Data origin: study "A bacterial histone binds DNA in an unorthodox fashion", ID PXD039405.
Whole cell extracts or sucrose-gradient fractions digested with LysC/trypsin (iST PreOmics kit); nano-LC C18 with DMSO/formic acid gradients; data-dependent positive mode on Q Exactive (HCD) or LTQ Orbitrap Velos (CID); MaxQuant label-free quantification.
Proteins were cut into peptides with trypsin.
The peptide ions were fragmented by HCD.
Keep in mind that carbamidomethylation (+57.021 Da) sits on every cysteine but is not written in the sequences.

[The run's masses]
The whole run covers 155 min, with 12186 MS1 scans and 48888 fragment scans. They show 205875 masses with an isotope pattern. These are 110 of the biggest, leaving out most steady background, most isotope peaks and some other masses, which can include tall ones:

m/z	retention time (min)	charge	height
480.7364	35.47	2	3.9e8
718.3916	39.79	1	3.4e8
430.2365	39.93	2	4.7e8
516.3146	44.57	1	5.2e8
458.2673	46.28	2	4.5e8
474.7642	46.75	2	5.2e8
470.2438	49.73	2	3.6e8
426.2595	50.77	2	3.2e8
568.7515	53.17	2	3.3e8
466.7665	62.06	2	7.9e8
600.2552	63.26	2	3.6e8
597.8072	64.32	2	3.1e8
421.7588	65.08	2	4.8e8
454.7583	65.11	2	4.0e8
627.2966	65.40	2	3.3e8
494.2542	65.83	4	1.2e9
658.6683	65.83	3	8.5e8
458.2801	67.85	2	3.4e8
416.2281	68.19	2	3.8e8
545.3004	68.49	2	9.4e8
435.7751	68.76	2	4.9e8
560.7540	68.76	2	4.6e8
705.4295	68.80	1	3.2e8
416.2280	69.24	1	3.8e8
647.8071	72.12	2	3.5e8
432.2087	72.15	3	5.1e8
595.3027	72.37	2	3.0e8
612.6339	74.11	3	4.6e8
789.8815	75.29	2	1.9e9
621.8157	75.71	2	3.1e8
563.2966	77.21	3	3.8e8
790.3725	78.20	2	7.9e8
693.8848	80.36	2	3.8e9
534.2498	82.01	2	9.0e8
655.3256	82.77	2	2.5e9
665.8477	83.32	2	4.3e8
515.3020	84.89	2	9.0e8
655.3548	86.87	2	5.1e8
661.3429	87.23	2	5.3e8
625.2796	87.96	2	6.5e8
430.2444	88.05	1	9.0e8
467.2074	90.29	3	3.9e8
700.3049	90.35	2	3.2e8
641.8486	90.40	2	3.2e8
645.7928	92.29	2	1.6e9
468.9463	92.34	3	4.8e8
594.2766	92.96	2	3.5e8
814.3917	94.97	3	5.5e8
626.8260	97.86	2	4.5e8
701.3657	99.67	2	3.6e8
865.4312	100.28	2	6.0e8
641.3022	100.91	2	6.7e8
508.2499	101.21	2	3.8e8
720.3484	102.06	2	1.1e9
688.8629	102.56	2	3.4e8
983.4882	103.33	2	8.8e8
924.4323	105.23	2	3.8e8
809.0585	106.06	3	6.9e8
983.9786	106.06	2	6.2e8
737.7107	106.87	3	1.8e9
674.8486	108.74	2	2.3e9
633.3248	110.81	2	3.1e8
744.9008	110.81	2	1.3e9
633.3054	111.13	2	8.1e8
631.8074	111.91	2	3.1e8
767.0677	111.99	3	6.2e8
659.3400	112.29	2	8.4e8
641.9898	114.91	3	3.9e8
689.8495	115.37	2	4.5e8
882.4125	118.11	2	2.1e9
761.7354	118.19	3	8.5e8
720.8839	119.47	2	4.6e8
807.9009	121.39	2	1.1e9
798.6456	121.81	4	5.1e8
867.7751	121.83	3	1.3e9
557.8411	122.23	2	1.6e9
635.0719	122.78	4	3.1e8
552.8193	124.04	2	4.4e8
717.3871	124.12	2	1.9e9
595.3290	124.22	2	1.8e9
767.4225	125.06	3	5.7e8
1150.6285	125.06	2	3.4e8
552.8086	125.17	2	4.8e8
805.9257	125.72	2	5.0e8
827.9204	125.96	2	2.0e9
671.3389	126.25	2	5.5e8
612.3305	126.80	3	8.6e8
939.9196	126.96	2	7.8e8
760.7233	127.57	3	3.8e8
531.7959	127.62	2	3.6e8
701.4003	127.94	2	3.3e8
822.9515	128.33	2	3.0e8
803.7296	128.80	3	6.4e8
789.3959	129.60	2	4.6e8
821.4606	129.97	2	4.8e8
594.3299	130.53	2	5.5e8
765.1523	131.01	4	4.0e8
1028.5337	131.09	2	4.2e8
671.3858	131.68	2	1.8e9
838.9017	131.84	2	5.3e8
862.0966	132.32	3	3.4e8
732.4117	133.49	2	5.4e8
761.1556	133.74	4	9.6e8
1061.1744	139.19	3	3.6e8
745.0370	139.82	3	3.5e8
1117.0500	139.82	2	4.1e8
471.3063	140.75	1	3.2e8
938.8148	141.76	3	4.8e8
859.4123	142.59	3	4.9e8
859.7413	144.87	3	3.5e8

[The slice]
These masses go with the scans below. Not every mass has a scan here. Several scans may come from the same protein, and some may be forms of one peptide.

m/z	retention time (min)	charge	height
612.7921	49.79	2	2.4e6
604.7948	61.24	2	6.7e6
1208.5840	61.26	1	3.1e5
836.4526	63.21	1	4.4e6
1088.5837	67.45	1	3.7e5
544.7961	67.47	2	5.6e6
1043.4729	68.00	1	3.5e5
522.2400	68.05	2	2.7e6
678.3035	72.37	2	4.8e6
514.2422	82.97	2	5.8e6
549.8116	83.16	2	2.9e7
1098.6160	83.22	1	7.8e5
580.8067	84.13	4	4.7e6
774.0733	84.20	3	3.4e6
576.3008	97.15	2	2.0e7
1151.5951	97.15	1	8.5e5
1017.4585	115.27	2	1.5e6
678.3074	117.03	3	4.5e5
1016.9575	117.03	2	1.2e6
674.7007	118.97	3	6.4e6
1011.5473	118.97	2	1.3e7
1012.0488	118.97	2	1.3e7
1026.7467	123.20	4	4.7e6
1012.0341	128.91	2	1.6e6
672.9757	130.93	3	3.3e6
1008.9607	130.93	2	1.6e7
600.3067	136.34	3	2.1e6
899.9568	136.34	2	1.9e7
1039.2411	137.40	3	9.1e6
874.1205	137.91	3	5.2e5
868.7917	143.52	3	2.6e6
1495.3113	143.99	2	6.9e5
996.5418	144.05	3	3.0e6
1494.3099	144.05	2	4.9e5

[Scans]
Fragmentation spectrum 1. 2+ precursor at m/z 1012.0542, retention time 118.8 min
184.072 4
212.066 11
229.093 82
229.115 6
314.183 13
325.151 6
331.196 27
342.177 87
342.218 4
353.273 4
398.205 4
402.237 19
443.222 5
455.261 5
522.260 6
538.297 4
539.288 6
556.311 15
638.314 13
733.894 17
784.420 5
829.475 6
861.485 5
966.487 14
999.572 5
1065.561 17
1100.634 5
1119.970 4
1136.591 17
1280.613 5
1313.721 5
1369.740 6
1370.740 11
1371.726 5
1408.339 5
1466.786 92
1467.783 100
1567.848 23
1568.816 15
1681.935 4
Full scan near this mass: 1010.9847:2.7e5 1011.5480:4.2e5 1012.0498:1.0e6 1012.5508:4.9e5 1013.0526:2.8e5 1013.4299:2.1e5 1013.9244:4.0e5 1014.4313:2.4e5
Annotation: b2-NH3 212.066, b2 229.093, a3 314.183, b3-NH3 325.151, y3 331.196, b3 342.177, y4 402.237, b4 455.261, b5-H2O 538.297, b5-NH3 539.288, b5 556.311, y15++ 733.894, y16++ 784.420, y8 829.475, y10 999.572, y11 1100.634, y14 1369.740, y14 isotope 1370.740, y15 1466.786, y15 isotope 1467.783, y16 1567.848
Best match: NNLLTPGPDTGISLQVAPSK isolated at M+1 90%

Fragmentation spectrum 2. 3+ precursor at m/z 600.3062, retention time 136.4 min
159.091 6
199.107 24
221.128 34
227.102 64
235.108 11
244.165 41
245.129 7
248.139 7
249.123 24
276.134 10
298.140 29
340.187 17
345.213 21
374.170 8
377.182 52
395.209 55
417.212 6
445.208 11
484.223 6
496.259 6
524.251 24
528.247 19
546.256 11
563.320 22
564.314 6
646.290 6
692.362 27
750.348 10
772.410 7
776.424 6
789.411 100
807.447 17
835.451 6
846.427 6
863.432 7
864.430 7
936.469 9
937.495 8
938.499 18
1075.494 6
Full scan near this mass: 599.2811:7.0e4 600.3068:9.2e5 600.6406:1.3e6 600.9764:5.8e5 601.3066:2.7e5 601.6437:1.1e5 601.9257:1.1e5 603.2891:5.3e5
Annotation: internal TP 199.107, a2 221.128, internal PE 227.102, y2 244.165, internal FP 245.129, internal FQ-CO 248.139, b2 249.123, internal FQ 276.134, internal PEA 298.140, internal PEI 340.187, y3 345.213, internal FPE 374.170, b3 377.182, y7++ 395.209, internal AFTP 417.212, internal FPEA 445.208, a4 496.259, b4 524.251, internal PEAFT 546.256, y5 563.320, y6 692.362, b6 750.348, y7 789.411, b7 863.432, b7 isotope 864.430, y8 936.469
Best match: TFQFPEIFPEAFTPK 99%

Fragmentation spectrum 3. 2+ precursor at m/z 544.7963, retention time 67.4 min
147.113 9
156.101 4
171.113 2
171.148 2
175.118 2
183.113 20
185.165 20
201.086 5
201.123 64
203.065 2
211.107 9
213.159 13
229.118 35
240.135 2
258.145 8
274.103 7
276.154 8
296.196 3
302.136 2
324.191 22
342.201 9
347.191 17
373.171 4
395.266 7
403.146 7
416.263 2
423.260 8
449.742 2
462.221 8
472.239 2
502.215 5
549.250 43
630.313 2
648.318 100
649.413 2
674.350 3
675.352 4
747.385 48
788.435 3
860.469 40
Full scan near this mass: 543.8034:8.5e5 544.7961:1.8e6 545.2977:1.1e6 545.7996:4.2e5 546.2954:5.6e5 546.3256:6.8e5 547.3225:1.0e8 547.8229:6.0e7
Annotation: y1 147.113, internal VL-CO 185.165, internal AE 201.086, a2 201.123, internal SD 203.065, b2-H2O 211.107, internal VL 213.159, b2 229.118, y2-H2O 258.145, internal SDA 274.103, y2 276.154, internal VSD 302.136, b3-H2O 324.191, b3 342.201, y3 347.191, internal VSDA 373.171, internal SDAE 403.146, b4-H2O 423.260, y4 462.221, y5 549.250, y6-H2O 630.313, y6 648.318, y7 747.385, y8 860.469
Best match: EVLVVSDAEK 99%

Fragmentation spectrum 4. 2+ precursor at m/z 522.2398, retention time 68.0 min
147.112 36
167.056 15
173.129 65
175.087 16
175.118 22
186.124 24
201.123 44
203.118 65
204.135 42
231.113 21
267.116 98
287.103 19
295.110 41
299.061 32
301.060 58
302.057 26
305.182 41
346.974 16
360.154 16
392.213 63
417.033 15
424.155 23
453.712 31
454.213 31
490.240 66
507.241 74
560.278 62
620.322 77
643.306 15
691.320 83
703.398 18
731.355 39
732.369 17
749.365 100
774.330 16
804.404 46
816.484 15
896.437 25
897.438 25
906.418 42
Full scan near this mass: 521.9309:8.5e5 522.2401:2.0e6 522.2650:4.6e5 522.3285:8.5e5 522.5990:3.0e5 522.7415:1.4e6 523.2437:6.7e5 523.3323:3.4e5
Annotation: y1 147.112, y2-H2O 186.124, y2 204.135, b2-CH4SO 231.113, a2 267.116, b2 295.110, y3 305.182, b3-CH4SO 360.154, y4 392.213, b3 424.155, prec-CH4SO++ 490.240, y5 507.241, y6 620.322, y7-H2O 731.355, y7 749.365, y8 896.437, y8 isotope 897.438
Best match: M[Oxidation]FELDSTGK 99%

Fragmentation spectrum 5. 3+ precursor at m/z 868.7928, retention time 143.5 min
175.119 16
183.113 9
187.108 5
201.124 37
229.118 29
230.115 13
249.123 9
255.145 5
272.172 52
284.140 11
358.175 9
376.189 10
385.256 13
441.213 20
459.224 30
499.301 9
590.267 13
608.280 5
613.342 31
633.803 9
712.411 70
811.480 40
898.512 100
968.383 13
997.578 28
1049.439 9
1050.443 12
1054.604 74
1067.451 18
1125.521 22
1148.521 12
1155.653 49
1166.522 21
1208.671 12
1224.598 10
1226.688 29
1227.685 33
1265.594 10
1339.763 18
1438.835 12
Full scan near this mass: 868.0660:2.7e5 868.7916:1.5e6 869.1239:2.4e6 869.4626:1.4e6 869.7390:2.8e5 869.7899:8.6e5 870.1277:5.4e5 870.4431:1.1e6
Annotation: y1 175.119, internal VS 187.108, a2 201.124, b2 229.118, internal ATG 230.115, internal FT 249.123, y2-NH3 255.145, y2 272.172, b3-H2O 358.175, b3 376.189, y3 385.256, b4-H2O 459.224, y4 499.301, b5-H2O 590.267, b5 608.280, y5 613.342, y6 712.411, y7 811.480, y8 898.512, b8 968.383, y9 997.578, b9-H2O 1049.439, b9-NH3 1050.443, y10 1054.604, b9 1067.451, b10-H2O 1148.521, y11 1155.653, b10 1166.522, y12-H2O 1208.671, y12 1226.688, y12 isotope 1227.685, b11 1265.594, y13 1339.763, y14 1438.835
Best match: EVFTMMNDVVVLATGVSVVNNIPR 99%

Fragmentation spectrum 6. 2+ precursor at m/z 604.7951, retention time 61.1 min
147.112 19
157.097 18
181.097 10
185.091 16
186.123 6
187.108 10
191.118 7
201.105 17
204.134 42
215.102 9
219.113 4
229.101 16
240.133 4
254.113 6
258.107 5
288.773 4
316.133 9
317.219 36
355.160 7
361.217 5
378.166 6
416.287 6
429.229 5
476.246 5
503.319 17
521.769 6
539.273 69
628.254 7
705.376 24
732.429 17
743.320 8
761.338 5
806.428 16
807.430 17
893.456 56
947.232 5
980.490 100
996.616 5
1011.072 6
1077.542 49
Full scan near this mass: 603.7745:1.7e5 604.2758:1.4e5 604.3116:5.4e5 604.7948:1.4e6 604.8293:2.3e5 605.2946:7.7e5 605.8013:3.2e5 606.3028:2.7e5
Annotation: y1 147.112, internal PS-CO 157.097, internal PS 185.091, y2-H2O 186.123, y2-NH3 187.108, a2 201.105, y2 204.134, b2 229.101, b3 316.133, y3 317.219, y4 416.287, y5 503.319, y11++ 539.273, y7 705.376, y8 806.428, y8 isotope 807.430, y9 893.456, y10 980.490, y11 1077.542
Best match: MPSSTSDSVLGK 99%

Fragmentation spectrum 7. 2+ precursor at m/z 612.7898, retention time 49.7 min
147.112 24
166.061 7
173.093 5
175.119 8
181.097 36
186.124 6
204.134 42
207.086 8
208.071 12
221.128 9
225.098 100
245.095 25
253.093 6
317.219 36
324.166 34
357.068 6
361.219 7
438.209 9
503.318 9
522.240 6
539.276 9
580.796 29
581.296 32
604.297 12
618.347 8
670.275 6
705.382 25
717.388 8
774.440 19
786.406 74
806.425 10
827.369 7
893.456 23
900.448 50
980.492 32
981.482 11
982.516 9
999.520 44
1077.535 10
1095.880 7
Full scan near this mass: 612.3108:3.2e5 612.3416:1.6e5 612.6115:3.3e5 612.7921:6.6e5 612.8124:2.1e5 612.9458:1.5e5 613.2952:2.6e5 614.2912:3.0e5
Compared with scan 6, this peptide measures about 15.99 Da heavier. The peaks in common include that scan's y3, y5, y7, y8, y9, y10, y11 and y11++. Shifted by that mass: that scan's b2 to 245.095.
Annotation: y1 147.112, b2-CH4SO 181.097, y2-H2O 186.124, y2 204.134, b2 245.095, y3 317.219, y5 503.318, y11++ 539.276, prec-CH4SO++ 580.796, prec-CH4SO++ isotope 581.296, y6 618.347, y7 705.382, y8 806.425, y9 893.456, y10 980.492, y11 1077.535
Best match: M[Oxidation]PSSTSDSVLGK 99%

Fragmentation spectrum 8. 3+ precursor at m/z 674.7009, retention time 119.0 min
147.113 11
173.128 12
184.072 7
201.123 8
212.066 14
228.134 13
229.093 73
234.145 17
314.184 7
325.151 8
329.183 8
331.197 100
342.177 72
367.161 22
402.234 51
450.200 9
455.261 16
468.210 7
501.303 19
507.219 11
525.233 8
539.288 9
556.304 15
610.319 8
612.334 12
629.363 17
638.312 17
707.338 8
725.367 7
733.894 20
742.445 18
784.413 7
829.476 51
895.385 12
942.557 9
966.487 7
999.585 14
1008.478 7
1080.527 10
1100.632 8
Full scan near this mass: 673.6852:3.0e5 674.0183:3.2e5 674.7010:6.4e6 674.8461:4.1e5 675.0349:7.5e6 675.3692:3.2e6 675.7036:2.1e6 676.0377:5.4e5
Annotation: y1 147.113, internal IS-CO 173.128, internal IS 201.123, b2-NH3 212.066, internal NL 228.134, b2 229.093, y2 234.145, a3 314.184, b3-NH3 325.151, internal SLQ 329.183, y3 331.197, b3 342.177, internal PGPD 367.161, y4 402.234, b4 455.261, internal PGPDT 468.210, y5 501.303, internal PGPDTG 525.233, b5-NH3 539.288, b5 556.304, y6-NH3 612.334, y6 629.363, y15++ 733.894, y7 742.445, y16++ 784.413, y8 829.476, y9 942.557, y10 999.585, b11 1080.527, y11 1100.632
Best match: NNLLTPGPDTGISLQVAPSK 99%

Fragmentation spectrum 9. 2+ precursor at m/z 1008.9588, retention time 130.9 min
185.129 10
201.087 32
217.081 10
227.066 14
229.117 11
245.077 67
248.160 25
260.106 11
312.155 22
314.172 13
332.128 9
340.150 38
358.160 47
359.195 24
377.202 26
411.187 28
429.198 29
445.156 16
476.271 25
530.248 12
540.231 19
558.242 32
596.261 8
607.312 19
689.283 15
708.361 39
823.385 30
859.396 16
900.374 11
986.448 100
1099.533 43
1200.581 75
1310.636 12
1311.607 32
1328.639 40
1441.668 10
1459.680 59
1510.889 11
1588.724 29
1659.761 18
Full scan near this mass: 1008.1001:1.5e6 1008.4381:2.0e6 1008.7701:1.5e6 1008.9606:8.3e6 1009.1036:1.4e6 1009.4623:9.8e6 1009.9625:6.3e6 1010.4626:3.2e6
Annotation: internal IA 185.129, internal AE 201.087, a2 217.081, b2-H2O 227.066, internal DI 229.117, b2 245.077, y2 248.160, internal MQ 260.106, internal IAE 314.172, internal AEM 332.128, b3-H2O 340.150, b3 358.160, y3-H2O 359.195, y3 377.202, b4-H2O 411.187, b4 429.198, y4 476.271, a5 530.248, b5-H2O 540.231, b5 558.242, y5 607.312, b6 689.283, y6 708.361, y7 823.385, b8-H2O 900.374, y8 986.448, y9 1099.533, y10 1200.581, y11-H2O 1310.636, y11-NH3 1311.607, y11 1328.639, y12-H2O 1441.668, y12 1459.680, y13 1588.724, y14 1659.761
Best match: EDIAEMQTIYDTMVETK 99%

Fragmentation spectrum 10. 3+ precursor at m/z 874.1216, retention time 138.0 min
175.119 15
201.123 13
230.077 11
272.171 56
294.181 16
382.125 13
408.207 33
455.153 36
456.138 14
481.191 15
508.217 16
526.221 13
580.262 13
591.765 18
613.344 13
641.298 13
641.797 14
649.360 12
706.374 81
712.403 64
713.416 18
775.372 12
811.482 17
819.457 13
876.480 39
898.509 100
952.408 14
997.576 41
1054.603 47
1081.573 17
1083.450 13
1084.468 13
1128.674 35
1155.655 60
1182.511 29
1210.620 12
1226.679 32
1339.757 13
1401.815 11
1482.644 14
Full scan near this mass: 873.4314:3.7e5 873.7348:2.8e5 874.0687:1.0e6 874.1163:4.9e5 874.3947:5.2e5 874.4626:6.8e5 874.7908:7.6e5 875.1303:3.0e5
Against scan 5, the neutral mass is about 15.99 Da heavier. Recurring here: that scan's y6, y7, y8, y9, y10, y11, y12 and y13. Shifted by that mass: that scan's b9 to 1083.450, b10 to 1182.511.
Annotation: y1 175.119, a2 201.123, internal ND 230.077, y2 272.171, y5 613.344, y6 712.403, y7 811.482, y8 898.509, y9 997.576, y10 1054.603, b9 1083.450, y11 1155.655, b10 1182.511, y12 1226.679, y13 1339.757
Best match: EVFTMM[Oxidation]NDVVVLATGVSVVNNIPR 50%; alternatively EVFTM[Oxidation]MNDVVVLATGVSVVNNIPR 50%
The peaks do not settle the modification site.

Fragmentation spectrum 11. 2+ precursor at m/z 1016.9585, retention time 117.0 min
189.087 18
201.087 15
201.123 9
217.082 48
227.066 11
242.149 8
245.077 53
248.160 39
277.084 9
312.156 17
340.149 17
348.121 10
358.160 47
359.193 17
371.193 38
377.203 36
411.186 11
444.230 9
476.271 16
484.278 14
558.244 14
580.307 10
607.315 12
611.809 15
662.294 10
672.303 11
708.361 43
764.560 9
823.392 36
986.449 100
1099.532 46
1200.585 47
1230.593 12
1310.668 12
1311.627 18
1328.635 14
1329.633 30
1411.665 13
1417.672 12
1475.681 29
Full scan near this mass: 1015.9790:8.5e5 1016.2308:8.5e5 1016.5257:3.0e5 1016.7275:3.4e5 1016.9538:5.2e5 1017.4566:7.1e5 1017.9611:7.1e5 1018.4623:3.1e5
Compared with scan 9, the neutral mass is about 16.00 Da heavier. The peaks in common include that scan's y4, y5, y6, y7, y8, y9, y10 and y11. Moved by the same mass: that scan's y12 to 1475.681.
Annotation: internal AE 201.087, a2 217.082, b2-H2O 227.066, b2 245.077, y2 248.160, internal EM[Oxidation] 277.084, b3-H2O 340.149, internal AEM[Oxidation] 348.121, b3 358.160, y3-H2O 359.193, y3 377.203, b4-H2O 411.186, y4 476.271, b5 558.244, y5 607.315, y6 708.361, y7 823.392, y8 986.449, y9 1099.532, y10 1200.585, y11-NH3 1311.627, y11 1328.635, y12 1475.681
Best match: EDIAEM[Oxidation]QTIYDTMVETK 99%

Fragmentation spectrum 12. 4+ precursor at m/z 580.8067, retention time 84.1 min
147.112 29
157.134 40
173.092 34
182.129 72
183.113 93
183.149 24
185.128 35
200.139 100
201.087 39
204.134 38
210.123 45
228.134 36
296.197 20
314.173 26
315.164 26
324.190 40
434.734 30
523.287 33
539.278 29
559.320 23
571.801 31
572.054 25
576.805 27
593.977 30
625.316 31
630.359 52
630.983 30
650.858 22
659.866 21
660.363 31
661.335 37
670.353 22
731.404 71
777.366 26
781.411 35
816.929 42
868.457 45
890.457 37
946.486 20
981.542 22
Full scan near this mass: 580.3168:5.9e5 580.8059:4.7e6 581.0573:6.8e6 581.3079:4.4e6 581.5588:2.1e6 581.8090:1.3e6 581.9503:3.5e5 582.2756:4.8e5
Annotation: y1 147.112, internal IA-CO 157.134, internal TA 173.092, internal IA 185.128, a2 200.139, internal AE 201.087, y2 204.134, b2-H2O 210.123, b2 228.134, internal IAE 314.173, y3-NH3 315.164, b3-NH3 324.190, y8++ 434.734, b5-H2O 523.287, y5 559.320, y16+++ 593.977, y6 630.359, y12-H2O++ 650.858, y12++ 659.866, y12++ isotope 660.363, b12-H2O++ 661.335, b6-H2O 670.353, y7 731.404, y14++ 781.411, y15++ 816.929, y8 868.457, y16++ 890.457, y9 981.542
Best match: QVIAEFANEHTVIHTANLQGK 99%

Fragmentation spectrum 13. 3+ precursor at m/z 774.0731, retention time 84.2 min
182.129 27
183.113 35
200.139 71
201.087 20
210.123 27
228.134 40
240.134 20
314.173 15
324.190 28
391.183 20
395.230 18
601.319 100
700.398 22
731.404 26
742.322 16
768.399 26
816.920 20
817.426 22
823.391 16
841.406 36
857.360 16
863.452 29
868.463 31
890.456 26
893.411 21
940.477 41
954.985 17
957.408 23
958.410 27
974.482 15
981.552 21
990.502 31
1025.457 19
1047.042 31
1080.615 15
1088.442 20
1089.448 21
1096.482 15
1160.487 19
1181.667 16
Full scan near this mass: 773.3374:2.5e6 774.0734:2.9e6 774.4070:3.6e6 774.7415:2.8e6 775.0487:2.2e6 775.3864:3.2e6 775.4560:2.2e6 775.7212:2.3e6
The same neutral mass as scan 12, in a different charge state and at about the same time. Recurring here: scan 12's b2, y7, y8, y9, y15++ and y16++.
Annotation: a2 200.139, internal AE 201.087, b2-H2O 210.123, b2 228.134, internal IAE 314.173, b3-NH3 324.190, b4-NH3 395.230, y7 731.404, prec-NH3+++ 768.399, y15++ 816.920, y15++ isotope 817.426, y8 868.463, y16++ 890.456, y17++ 954.985, y9 981.552, y18++ 990.502, y19++ 1047.042, y10 1080.615, y11 1181.667
Best match: QVIAEFANEHTVIHTANLQGK 99%
Another precursor seems to contribute: VVHTSTSEVYGTAQYVPIDEK [z=3] - y3 391.183, y5 601.319, b8 841.406, y7 863.452, b9 940.477

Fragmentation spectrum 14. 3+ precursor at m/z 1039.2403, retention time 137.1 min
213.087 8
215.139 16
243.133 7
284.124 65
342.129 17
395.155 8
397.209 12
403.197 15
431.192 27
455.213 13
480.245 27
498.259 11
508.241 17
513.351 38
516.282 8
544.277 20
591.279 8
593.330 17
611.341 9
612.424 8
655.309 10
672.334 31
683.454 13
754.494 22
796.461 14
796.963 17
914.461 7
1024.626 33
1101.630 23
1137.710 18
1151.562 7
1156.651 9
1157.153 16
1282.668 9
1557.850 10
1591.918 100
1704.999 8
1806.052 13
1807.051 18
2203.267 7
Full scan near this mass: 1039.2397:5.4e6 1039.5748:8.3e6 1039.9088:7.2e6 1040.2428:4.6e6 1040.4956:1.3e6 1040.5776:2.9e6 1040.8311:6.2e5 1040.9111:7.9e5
Annotation: internal PD 213.087, a2 215.139, b2 243.133, internal PAD 284.124, internal PDE 342.129, internal LPAD 397.209, internal PADF 431.192, internal IPDE 455.213, internal PDAIT 498.259, b5-H2O 508.241, y4 513.351, internal PADFI 544.277, internal PDAITI 611.341, y5 612.424, b6-H2O 655.309, internal PADFIQ 672.334, y6 683.454, y7 754.494, y15++ 796.461, y15++ isotope 796.963, b8 914.461, y10 1024.626, y21++ 1101.630, y11 1137.710, y22-H2O++ 1156.651, y22-NH3++ 1157.153, y15 1591.918, y16 1704.999, y17 1806.052, y17 isotope 1807.051
Best match: ELPADFIQPDAITIPDEIIGNVAAVPIRK 90%

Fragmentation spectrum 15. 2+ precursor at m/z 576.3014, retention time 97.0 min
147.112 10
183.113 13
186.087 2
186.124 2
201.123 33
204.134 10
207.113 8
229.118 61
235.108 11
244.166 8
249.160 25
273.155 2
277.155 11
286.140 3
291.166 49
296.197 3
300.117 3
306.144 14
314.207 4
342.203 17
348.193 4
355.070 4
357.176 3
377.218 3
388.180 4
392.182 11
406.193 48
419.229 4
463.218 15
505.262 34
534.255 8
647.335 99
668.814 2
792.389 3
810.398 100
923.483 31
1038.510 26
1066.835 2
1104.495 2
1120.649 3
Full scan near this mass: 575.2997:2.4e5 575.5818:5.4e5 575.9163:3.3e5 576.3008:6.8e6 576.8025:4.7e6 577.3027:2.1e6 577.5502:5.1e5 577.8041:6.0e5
Annotation: y1 147.112, y2-H2O 186.124, a2 201.123, y2 204.134, internal YA-CO 207.113, b2 229.118, internal YA 235.108, internal IY-CO 249.160, y3-H2O 273.155, internal IY 277.155, internal AVD 286.140, y3 291.166, internal YAA 306.144, a3 314.207, b3 342.203, internal IYA 348.193, internal AAVD 357.176, y4-H2O 388.180, internal DIY 392.182, y4 406.193, internal IYAA 419.229, internal DIYA 463.218, b4 505.262, b6 647.335, y8-H2O 792.389, y8 810.398, y9 923.483, y10 1038.510
Best match: IDIYAAVDSGK 99%

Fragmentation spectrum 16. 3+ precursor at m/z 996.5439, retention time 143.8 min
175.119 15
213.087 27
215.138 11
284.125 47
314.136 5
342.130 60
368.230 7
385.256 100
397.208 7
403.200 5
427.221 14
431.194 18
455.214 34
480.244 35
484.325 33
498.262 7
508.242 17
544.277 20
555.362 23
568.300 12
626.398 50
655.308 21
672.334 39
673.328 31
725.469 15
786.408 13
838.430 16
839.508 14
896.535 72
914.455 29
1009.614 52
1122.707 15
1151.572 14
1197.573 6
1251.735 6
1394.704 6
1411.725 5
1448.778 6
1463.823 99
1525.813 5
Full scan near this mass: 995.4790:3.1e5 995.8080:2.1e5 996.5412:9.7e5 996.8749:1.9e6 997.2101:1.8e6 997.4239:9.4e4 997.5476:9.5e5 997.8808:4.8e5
Compared with scan 14, this peptide measures about 128.09 Da lighter. The peaks in common include scan 14's b8. Moved by the same mass: scan 14's y4 to 385.256 (y3 here), y5 to 484.325 (y4 here), y6 to 555.362 (y5 here), y7 to 626.398 (y6 here), y10 to 896.535 (y9 here).
Annotation: y1 175.119, internal PD 213.087, a2 215.138, internal PAD 284.125, internal PDE 342.130, y3-NH3 368.230, y3 385.256, internal LPAD 397.208, internal TIPD 427.221, internal PADF 431.194, internal IPDE 455.214, y4 484.325, b5-H2O 508.242, internal PADFI 544.277, y5 555.362, internal PDEII 568.300, y6 626.398, b6-H2O 655.308, internal PADFIQ 672.334, b6 673.328, y7 725.469, b7 786.408, y8 839.508, y9 896.535, b8 914.455, y10 1009.614, y11 1122.707, b11 1197.573, y12 1251.735, b13-NH3 1394.704, b13 1411.725, y14 1463.823
Best match: ELPADFIQPDAITIPDEIIGNVAAVPIR 99%

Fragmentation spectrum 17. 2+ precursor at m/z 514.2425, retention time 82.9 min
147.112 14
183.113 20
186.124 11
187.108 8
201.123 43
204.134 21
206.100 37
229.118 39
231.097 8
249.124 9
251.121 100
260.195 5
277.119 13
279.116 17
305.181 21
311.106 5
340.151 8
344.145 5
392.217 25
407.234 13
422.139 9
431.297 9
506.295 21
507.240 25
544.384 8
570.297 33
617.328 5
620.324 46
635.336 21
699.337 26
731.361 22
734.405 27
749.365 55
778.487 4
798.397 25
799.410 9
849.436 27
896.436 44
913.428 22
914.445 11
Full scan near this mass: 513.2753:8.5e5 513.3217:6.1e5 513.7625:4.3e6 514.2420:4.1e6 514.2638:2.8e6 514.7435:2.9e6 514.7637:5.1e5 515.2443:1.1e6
Compared with scan 4, the neutral mass is about 15.99 Da lighter. Shared peaks include scan 4's y1, y2, y3, y4, y5, y6, y7 and y8. Shifted by that mass: scan 4's b2 to 279.116.
Annotation: y1 147.112, y2-H2O 186.124, y2-NH3 187.108, y2 204.134, internal FE-CO 249.124, a2 251.121, internal FE 277.119, b2 279.116, y3 305.181, y4 392.217, y5 507.240, y6 620.324, y7-H2O 731.361, y7 749.365, y8 896.436
Best match: MFELDSTGK 99%
Another precursor seems to contribute: LDVEYM[Oxidation]IK [z=2] - b2 229.118, y2 260.195, y3 407.234, y4 570.297, y5 699.337, y7 913.428

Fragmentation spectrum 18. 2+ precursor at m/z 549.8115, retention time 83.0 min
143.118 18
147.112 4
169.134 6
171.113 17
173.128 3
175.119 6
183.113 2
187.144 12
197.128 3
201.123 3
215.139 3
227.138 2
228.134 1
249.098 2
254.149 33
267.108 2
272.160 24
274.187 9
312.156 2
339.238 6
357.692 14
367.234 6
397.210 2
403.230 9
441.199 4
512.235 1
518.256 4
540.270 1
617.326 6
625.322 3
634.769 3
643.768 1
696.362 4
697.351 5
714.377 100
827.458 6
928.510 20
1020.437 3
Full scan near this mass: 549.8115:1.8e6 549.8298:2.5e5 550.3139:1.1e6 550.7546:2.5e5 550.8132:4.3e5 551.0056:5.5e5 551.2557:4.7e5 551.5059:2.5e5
Annotation: a2 143.118, internal PV-CO 169.134, b2 171.113, internal VT-CO 173.128, y1 175.119, internal VT-H2O 183.113, internal TI-CO 187.144, internal PV 197.128, internal VT 201.123, internal TI 215.139, b3-H2O 254.149, b3 272.160, y2 274.187, internal PVD 312.156, y6++ 357.692, b4-H2O 367.234, y3 403.230, internal PVDE 441.199, y4 518.256, internal PVDEV 540.270, y5 617.326, y6-H2O 696.362, y6-NH3 697.351, y6 714.377, y7 827.458, y8 928.510
Best match: AVTIPVDEVR 99%

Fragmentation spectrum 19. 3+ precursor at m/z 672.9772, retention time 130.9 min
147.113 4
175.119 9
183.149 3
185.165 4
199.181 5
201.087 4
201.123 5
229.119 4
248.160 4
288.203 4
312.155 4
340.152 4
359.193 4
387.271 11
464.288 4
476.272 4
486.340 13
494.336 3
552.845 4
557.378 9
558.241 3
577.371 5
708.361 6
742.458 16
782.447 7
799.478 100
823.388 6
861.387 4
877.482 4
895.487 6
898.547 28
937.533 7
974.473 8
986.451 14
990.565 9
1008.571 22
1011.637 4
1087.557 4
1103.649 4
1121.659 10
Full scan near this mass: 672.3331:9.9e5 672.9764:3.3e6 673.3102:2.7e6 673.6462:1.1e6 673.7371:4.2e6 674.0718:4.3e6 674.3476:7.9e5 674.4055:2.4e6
Same neutral mass as scan 9, in a different charge state and at about the same time. Shared peaks include that scan's b5, y2, y4, y6, y7 and y8.
Annotation: y1 147.113, y2 248.160, b3-H2O 340.152, y3-H2O 359.193, y4 476.272, b5 558.241, y6 708.361, y7 823.388, y8 986.451
Best match: EDIAEMQTIYDTMVETK 90%
Another precursor seems to contribute: ILGPITIGDGALVGANAVVIR [z=3] - y1 175.119, y2 288.203, y3 387.271, y4 486.340, b5 494.336, y5 557.378, y7 742.458, y8 799.478, y9 898.547, b10 937.533, b11 1008.571, y10 1011.637, b12 1121.659

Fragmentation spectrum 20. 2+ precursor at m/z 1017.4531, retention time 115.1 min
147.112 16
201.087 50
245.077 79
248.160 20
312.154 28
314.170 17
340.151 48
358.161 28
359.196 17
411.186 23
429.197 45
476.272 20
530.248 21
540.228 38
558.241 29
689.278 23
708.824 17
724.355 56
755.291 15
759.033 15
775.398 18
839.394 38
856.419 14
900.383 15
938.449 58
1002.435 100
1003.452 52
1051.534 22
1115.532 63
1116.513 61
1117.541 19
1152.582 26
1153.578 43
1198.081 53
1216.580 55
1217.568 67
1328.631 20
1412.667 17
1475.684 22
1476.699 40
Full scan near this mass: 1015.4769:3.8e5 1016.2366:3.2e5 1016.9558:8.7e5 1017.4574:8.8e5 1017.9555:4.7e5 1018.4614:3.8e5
Annotation: y1 147.112, internal AE 201.087, b2 245.077, y2 248.160, internal IAE 314.170, b3-H2O 340.151, b3 358.161, y3-H2O 359.196, b4-H2O 411.186, b4 429.197, y4 476.272, a5 530.248, b5-H2O 540.228, b5 558.241, b6 689.278, y6 724.355, y7 839.394, b8-H2O 900.383, y8-CH4SO 938.449, y8 1002.435, y9-CH4SO 1051.534, y9 1115.532, y10-CH4SO 1152.582, y10-CH4SO isotope 1153.578, y10 1216.580, y12 1475.684, y12 isotope 1476.699
Best match: EDIAEMQTIYDTM[Oxidation]VETK isolated at M+1 90%

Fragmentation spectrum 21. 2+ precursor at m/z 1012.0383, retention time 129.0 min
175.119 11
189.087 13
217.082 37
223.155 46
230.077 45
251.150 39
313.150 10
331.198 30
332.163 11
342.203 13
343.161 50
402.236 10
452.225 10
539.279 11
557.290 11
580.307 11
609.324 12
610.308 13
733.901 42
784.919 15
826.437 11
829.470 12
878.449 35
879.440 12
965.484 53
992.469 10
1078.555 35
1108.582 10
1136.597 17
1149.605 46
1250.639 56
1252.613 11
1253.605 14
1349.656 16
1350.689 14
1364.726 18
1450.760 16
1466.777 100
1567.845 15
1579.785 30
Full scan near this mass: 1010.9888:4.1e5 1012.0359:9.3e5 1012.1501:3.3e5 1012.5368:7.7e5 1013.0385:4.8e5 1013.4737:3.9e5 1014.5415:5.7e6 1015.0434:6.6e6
Annotation: b2 230.077, y3 331.198, internal N[Deamidated]LL 342.203, b3 343.161, y4 402.236, b5-H2O 539.279, b5 557.290, y15++ 733.901, y8 829.470, y15 1466.777, y16 1567.845
Best match: NN[Deamidated]LLTPGPDTGISLQVAPSK 50%; alternatively N[Deamidated]NLLTPGPDTGISLQVAPSK 40%
The peaks do not settle the modification site.

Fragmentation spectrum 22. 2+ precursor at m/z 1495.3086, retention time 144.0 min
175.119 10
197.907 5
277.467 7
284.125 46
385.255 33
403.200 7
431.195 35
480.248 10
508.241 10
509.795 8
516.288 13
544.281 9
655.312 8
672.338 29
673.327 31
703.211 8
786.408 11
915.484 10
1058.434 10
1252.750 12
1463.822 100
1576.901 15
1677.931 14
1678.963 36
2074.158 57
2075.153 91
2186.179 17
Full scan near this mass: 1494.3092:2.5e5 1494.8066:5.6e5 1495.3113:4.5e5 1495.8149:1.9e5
Annotation: y1 175.119, internal PAD 284.125, y3 385.255, internal PADF 431.195, b5-H2O 508.241, internal PADFI 544.281, b6-H2O 655.312, internal PADFIQ 672.338, b6 673.327, b7 786.408, y14 1463.822, y15 1576.901, y16 1677.931, y20 2074.158, y20 isotope 2075.153
Best match: ELPADFIQPDAITIPDEIIGNVAAVPIR isolated at M+2 85%

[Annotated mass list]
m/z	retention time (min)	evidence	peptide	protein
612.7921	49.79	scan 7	M[Oxidation]PSSTSDSVLGK	CpaB
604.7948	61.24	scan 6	MPSSTSDSVLGK	CpaB
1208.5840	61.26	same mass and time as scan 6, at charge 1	MPSSTSDSVLGK	CpaB
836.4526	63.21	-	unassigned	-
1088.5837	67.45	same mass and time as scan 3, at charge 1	EVLVVSDAEK	cdd
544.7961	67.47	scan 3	EVLVVSDAEK	cdd
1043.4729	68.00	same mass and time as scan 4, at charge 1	M[Oxidation]FELDSTGK	CpaB
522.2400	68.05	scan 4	M[Oxidation]FELDSTGK	CpaB
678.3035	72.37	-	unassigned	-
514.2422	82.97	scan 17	MFELDSTGK	CpaB
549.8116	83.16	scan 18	AVTIPVDEVR	CpaB
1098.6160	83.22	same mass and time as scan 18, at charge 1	AVTIPVDEVR	CpaB
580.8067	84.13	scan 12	QVIAEFANEHTVIHTANLQGK	cdd
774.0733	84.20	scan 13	QVIAEFANEHTVIHTANLQGK	cdd
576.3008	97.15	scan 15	IDIYAAVDSGK	CpaB
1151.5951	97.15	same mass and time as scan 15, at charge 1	IDIYAAVDSGK	CpaB
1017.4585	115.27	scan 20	EDIAEMQTIYDTM[Oxidation]VETK isolated at M+1	CpaB
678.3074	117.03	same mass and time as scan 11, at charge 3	EDIAEM[Oxidation]QTIYDTMVETK	CpaB
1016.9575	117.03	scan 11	EDIAEM[Oxidation]QTIYDTMVETK	CpaB
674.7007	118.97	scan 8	NNLLTPGPDTGISLQVAPSK	CpaB
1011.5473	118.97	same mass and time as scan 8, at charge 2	NNLLTPGPDTGISLQVAPSK	CpaB
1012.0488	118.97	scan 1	NNLLTPGPDTGISLQVAPSK isolated at M+1	CpaB
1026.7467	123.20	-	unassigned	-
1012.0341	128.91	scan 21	NN[Deamidated]LLTPGPDTGISLQVAPSK (site uncertain)	CpaB
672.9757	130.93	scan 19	EDIAEMQTIYDTMVETK	CpaB
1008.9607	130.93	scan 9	EDIAEMQTIYDTMVETK	CpaB
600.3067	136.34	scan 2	TFQFPEIFPEAFTPK	cdd
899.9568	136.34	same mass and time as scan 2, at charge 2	TFQFPEIFPEAFTPK	cdd
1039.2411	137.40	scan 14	ELPADFIQPDAITIPDEIIGNVAAVPIRK	CpaB
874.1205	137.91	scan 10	EVFTMM[Oxidation]NDVVVLATGVSVVNNIPR (site uncertain)	CpaB
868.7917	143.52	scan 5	EVFTMMNDVVVLATGVSVVNNIPR	CpaB
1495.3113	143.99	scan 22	ELPADFIQPDAITIPDEIIGNVAAVPIR isolated at M+2	CpaB
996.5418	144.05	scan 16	ELPADFIQPDAITIPDEIIGNVAAVPIR	CpaB
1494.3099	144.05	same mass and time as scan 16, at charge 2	ELPADFIQPDAITIPDEIIGNVAAVPIR	CpaB

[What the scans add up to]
- Scans 1, 4, 5, 6, 7, 8, 9, 10, 11, 14, 15, 16, 17, 18, 19, 20, 21 and 22: 9 peptides of Putative flp pilus assembly protein CpaB (CpaB, Q6MRH1). These scans cover residues 49-94, 101-120, 122-131, 143-153, 160-192 and 247-258 of its 301 residues.
- Scans 2, 3, 12 and 13: 3 peptides of Cytidine deaminase (cdd, Q6MKE7). These scans cover residues 75-84, 94-114 and 117-131 of its 134 residues.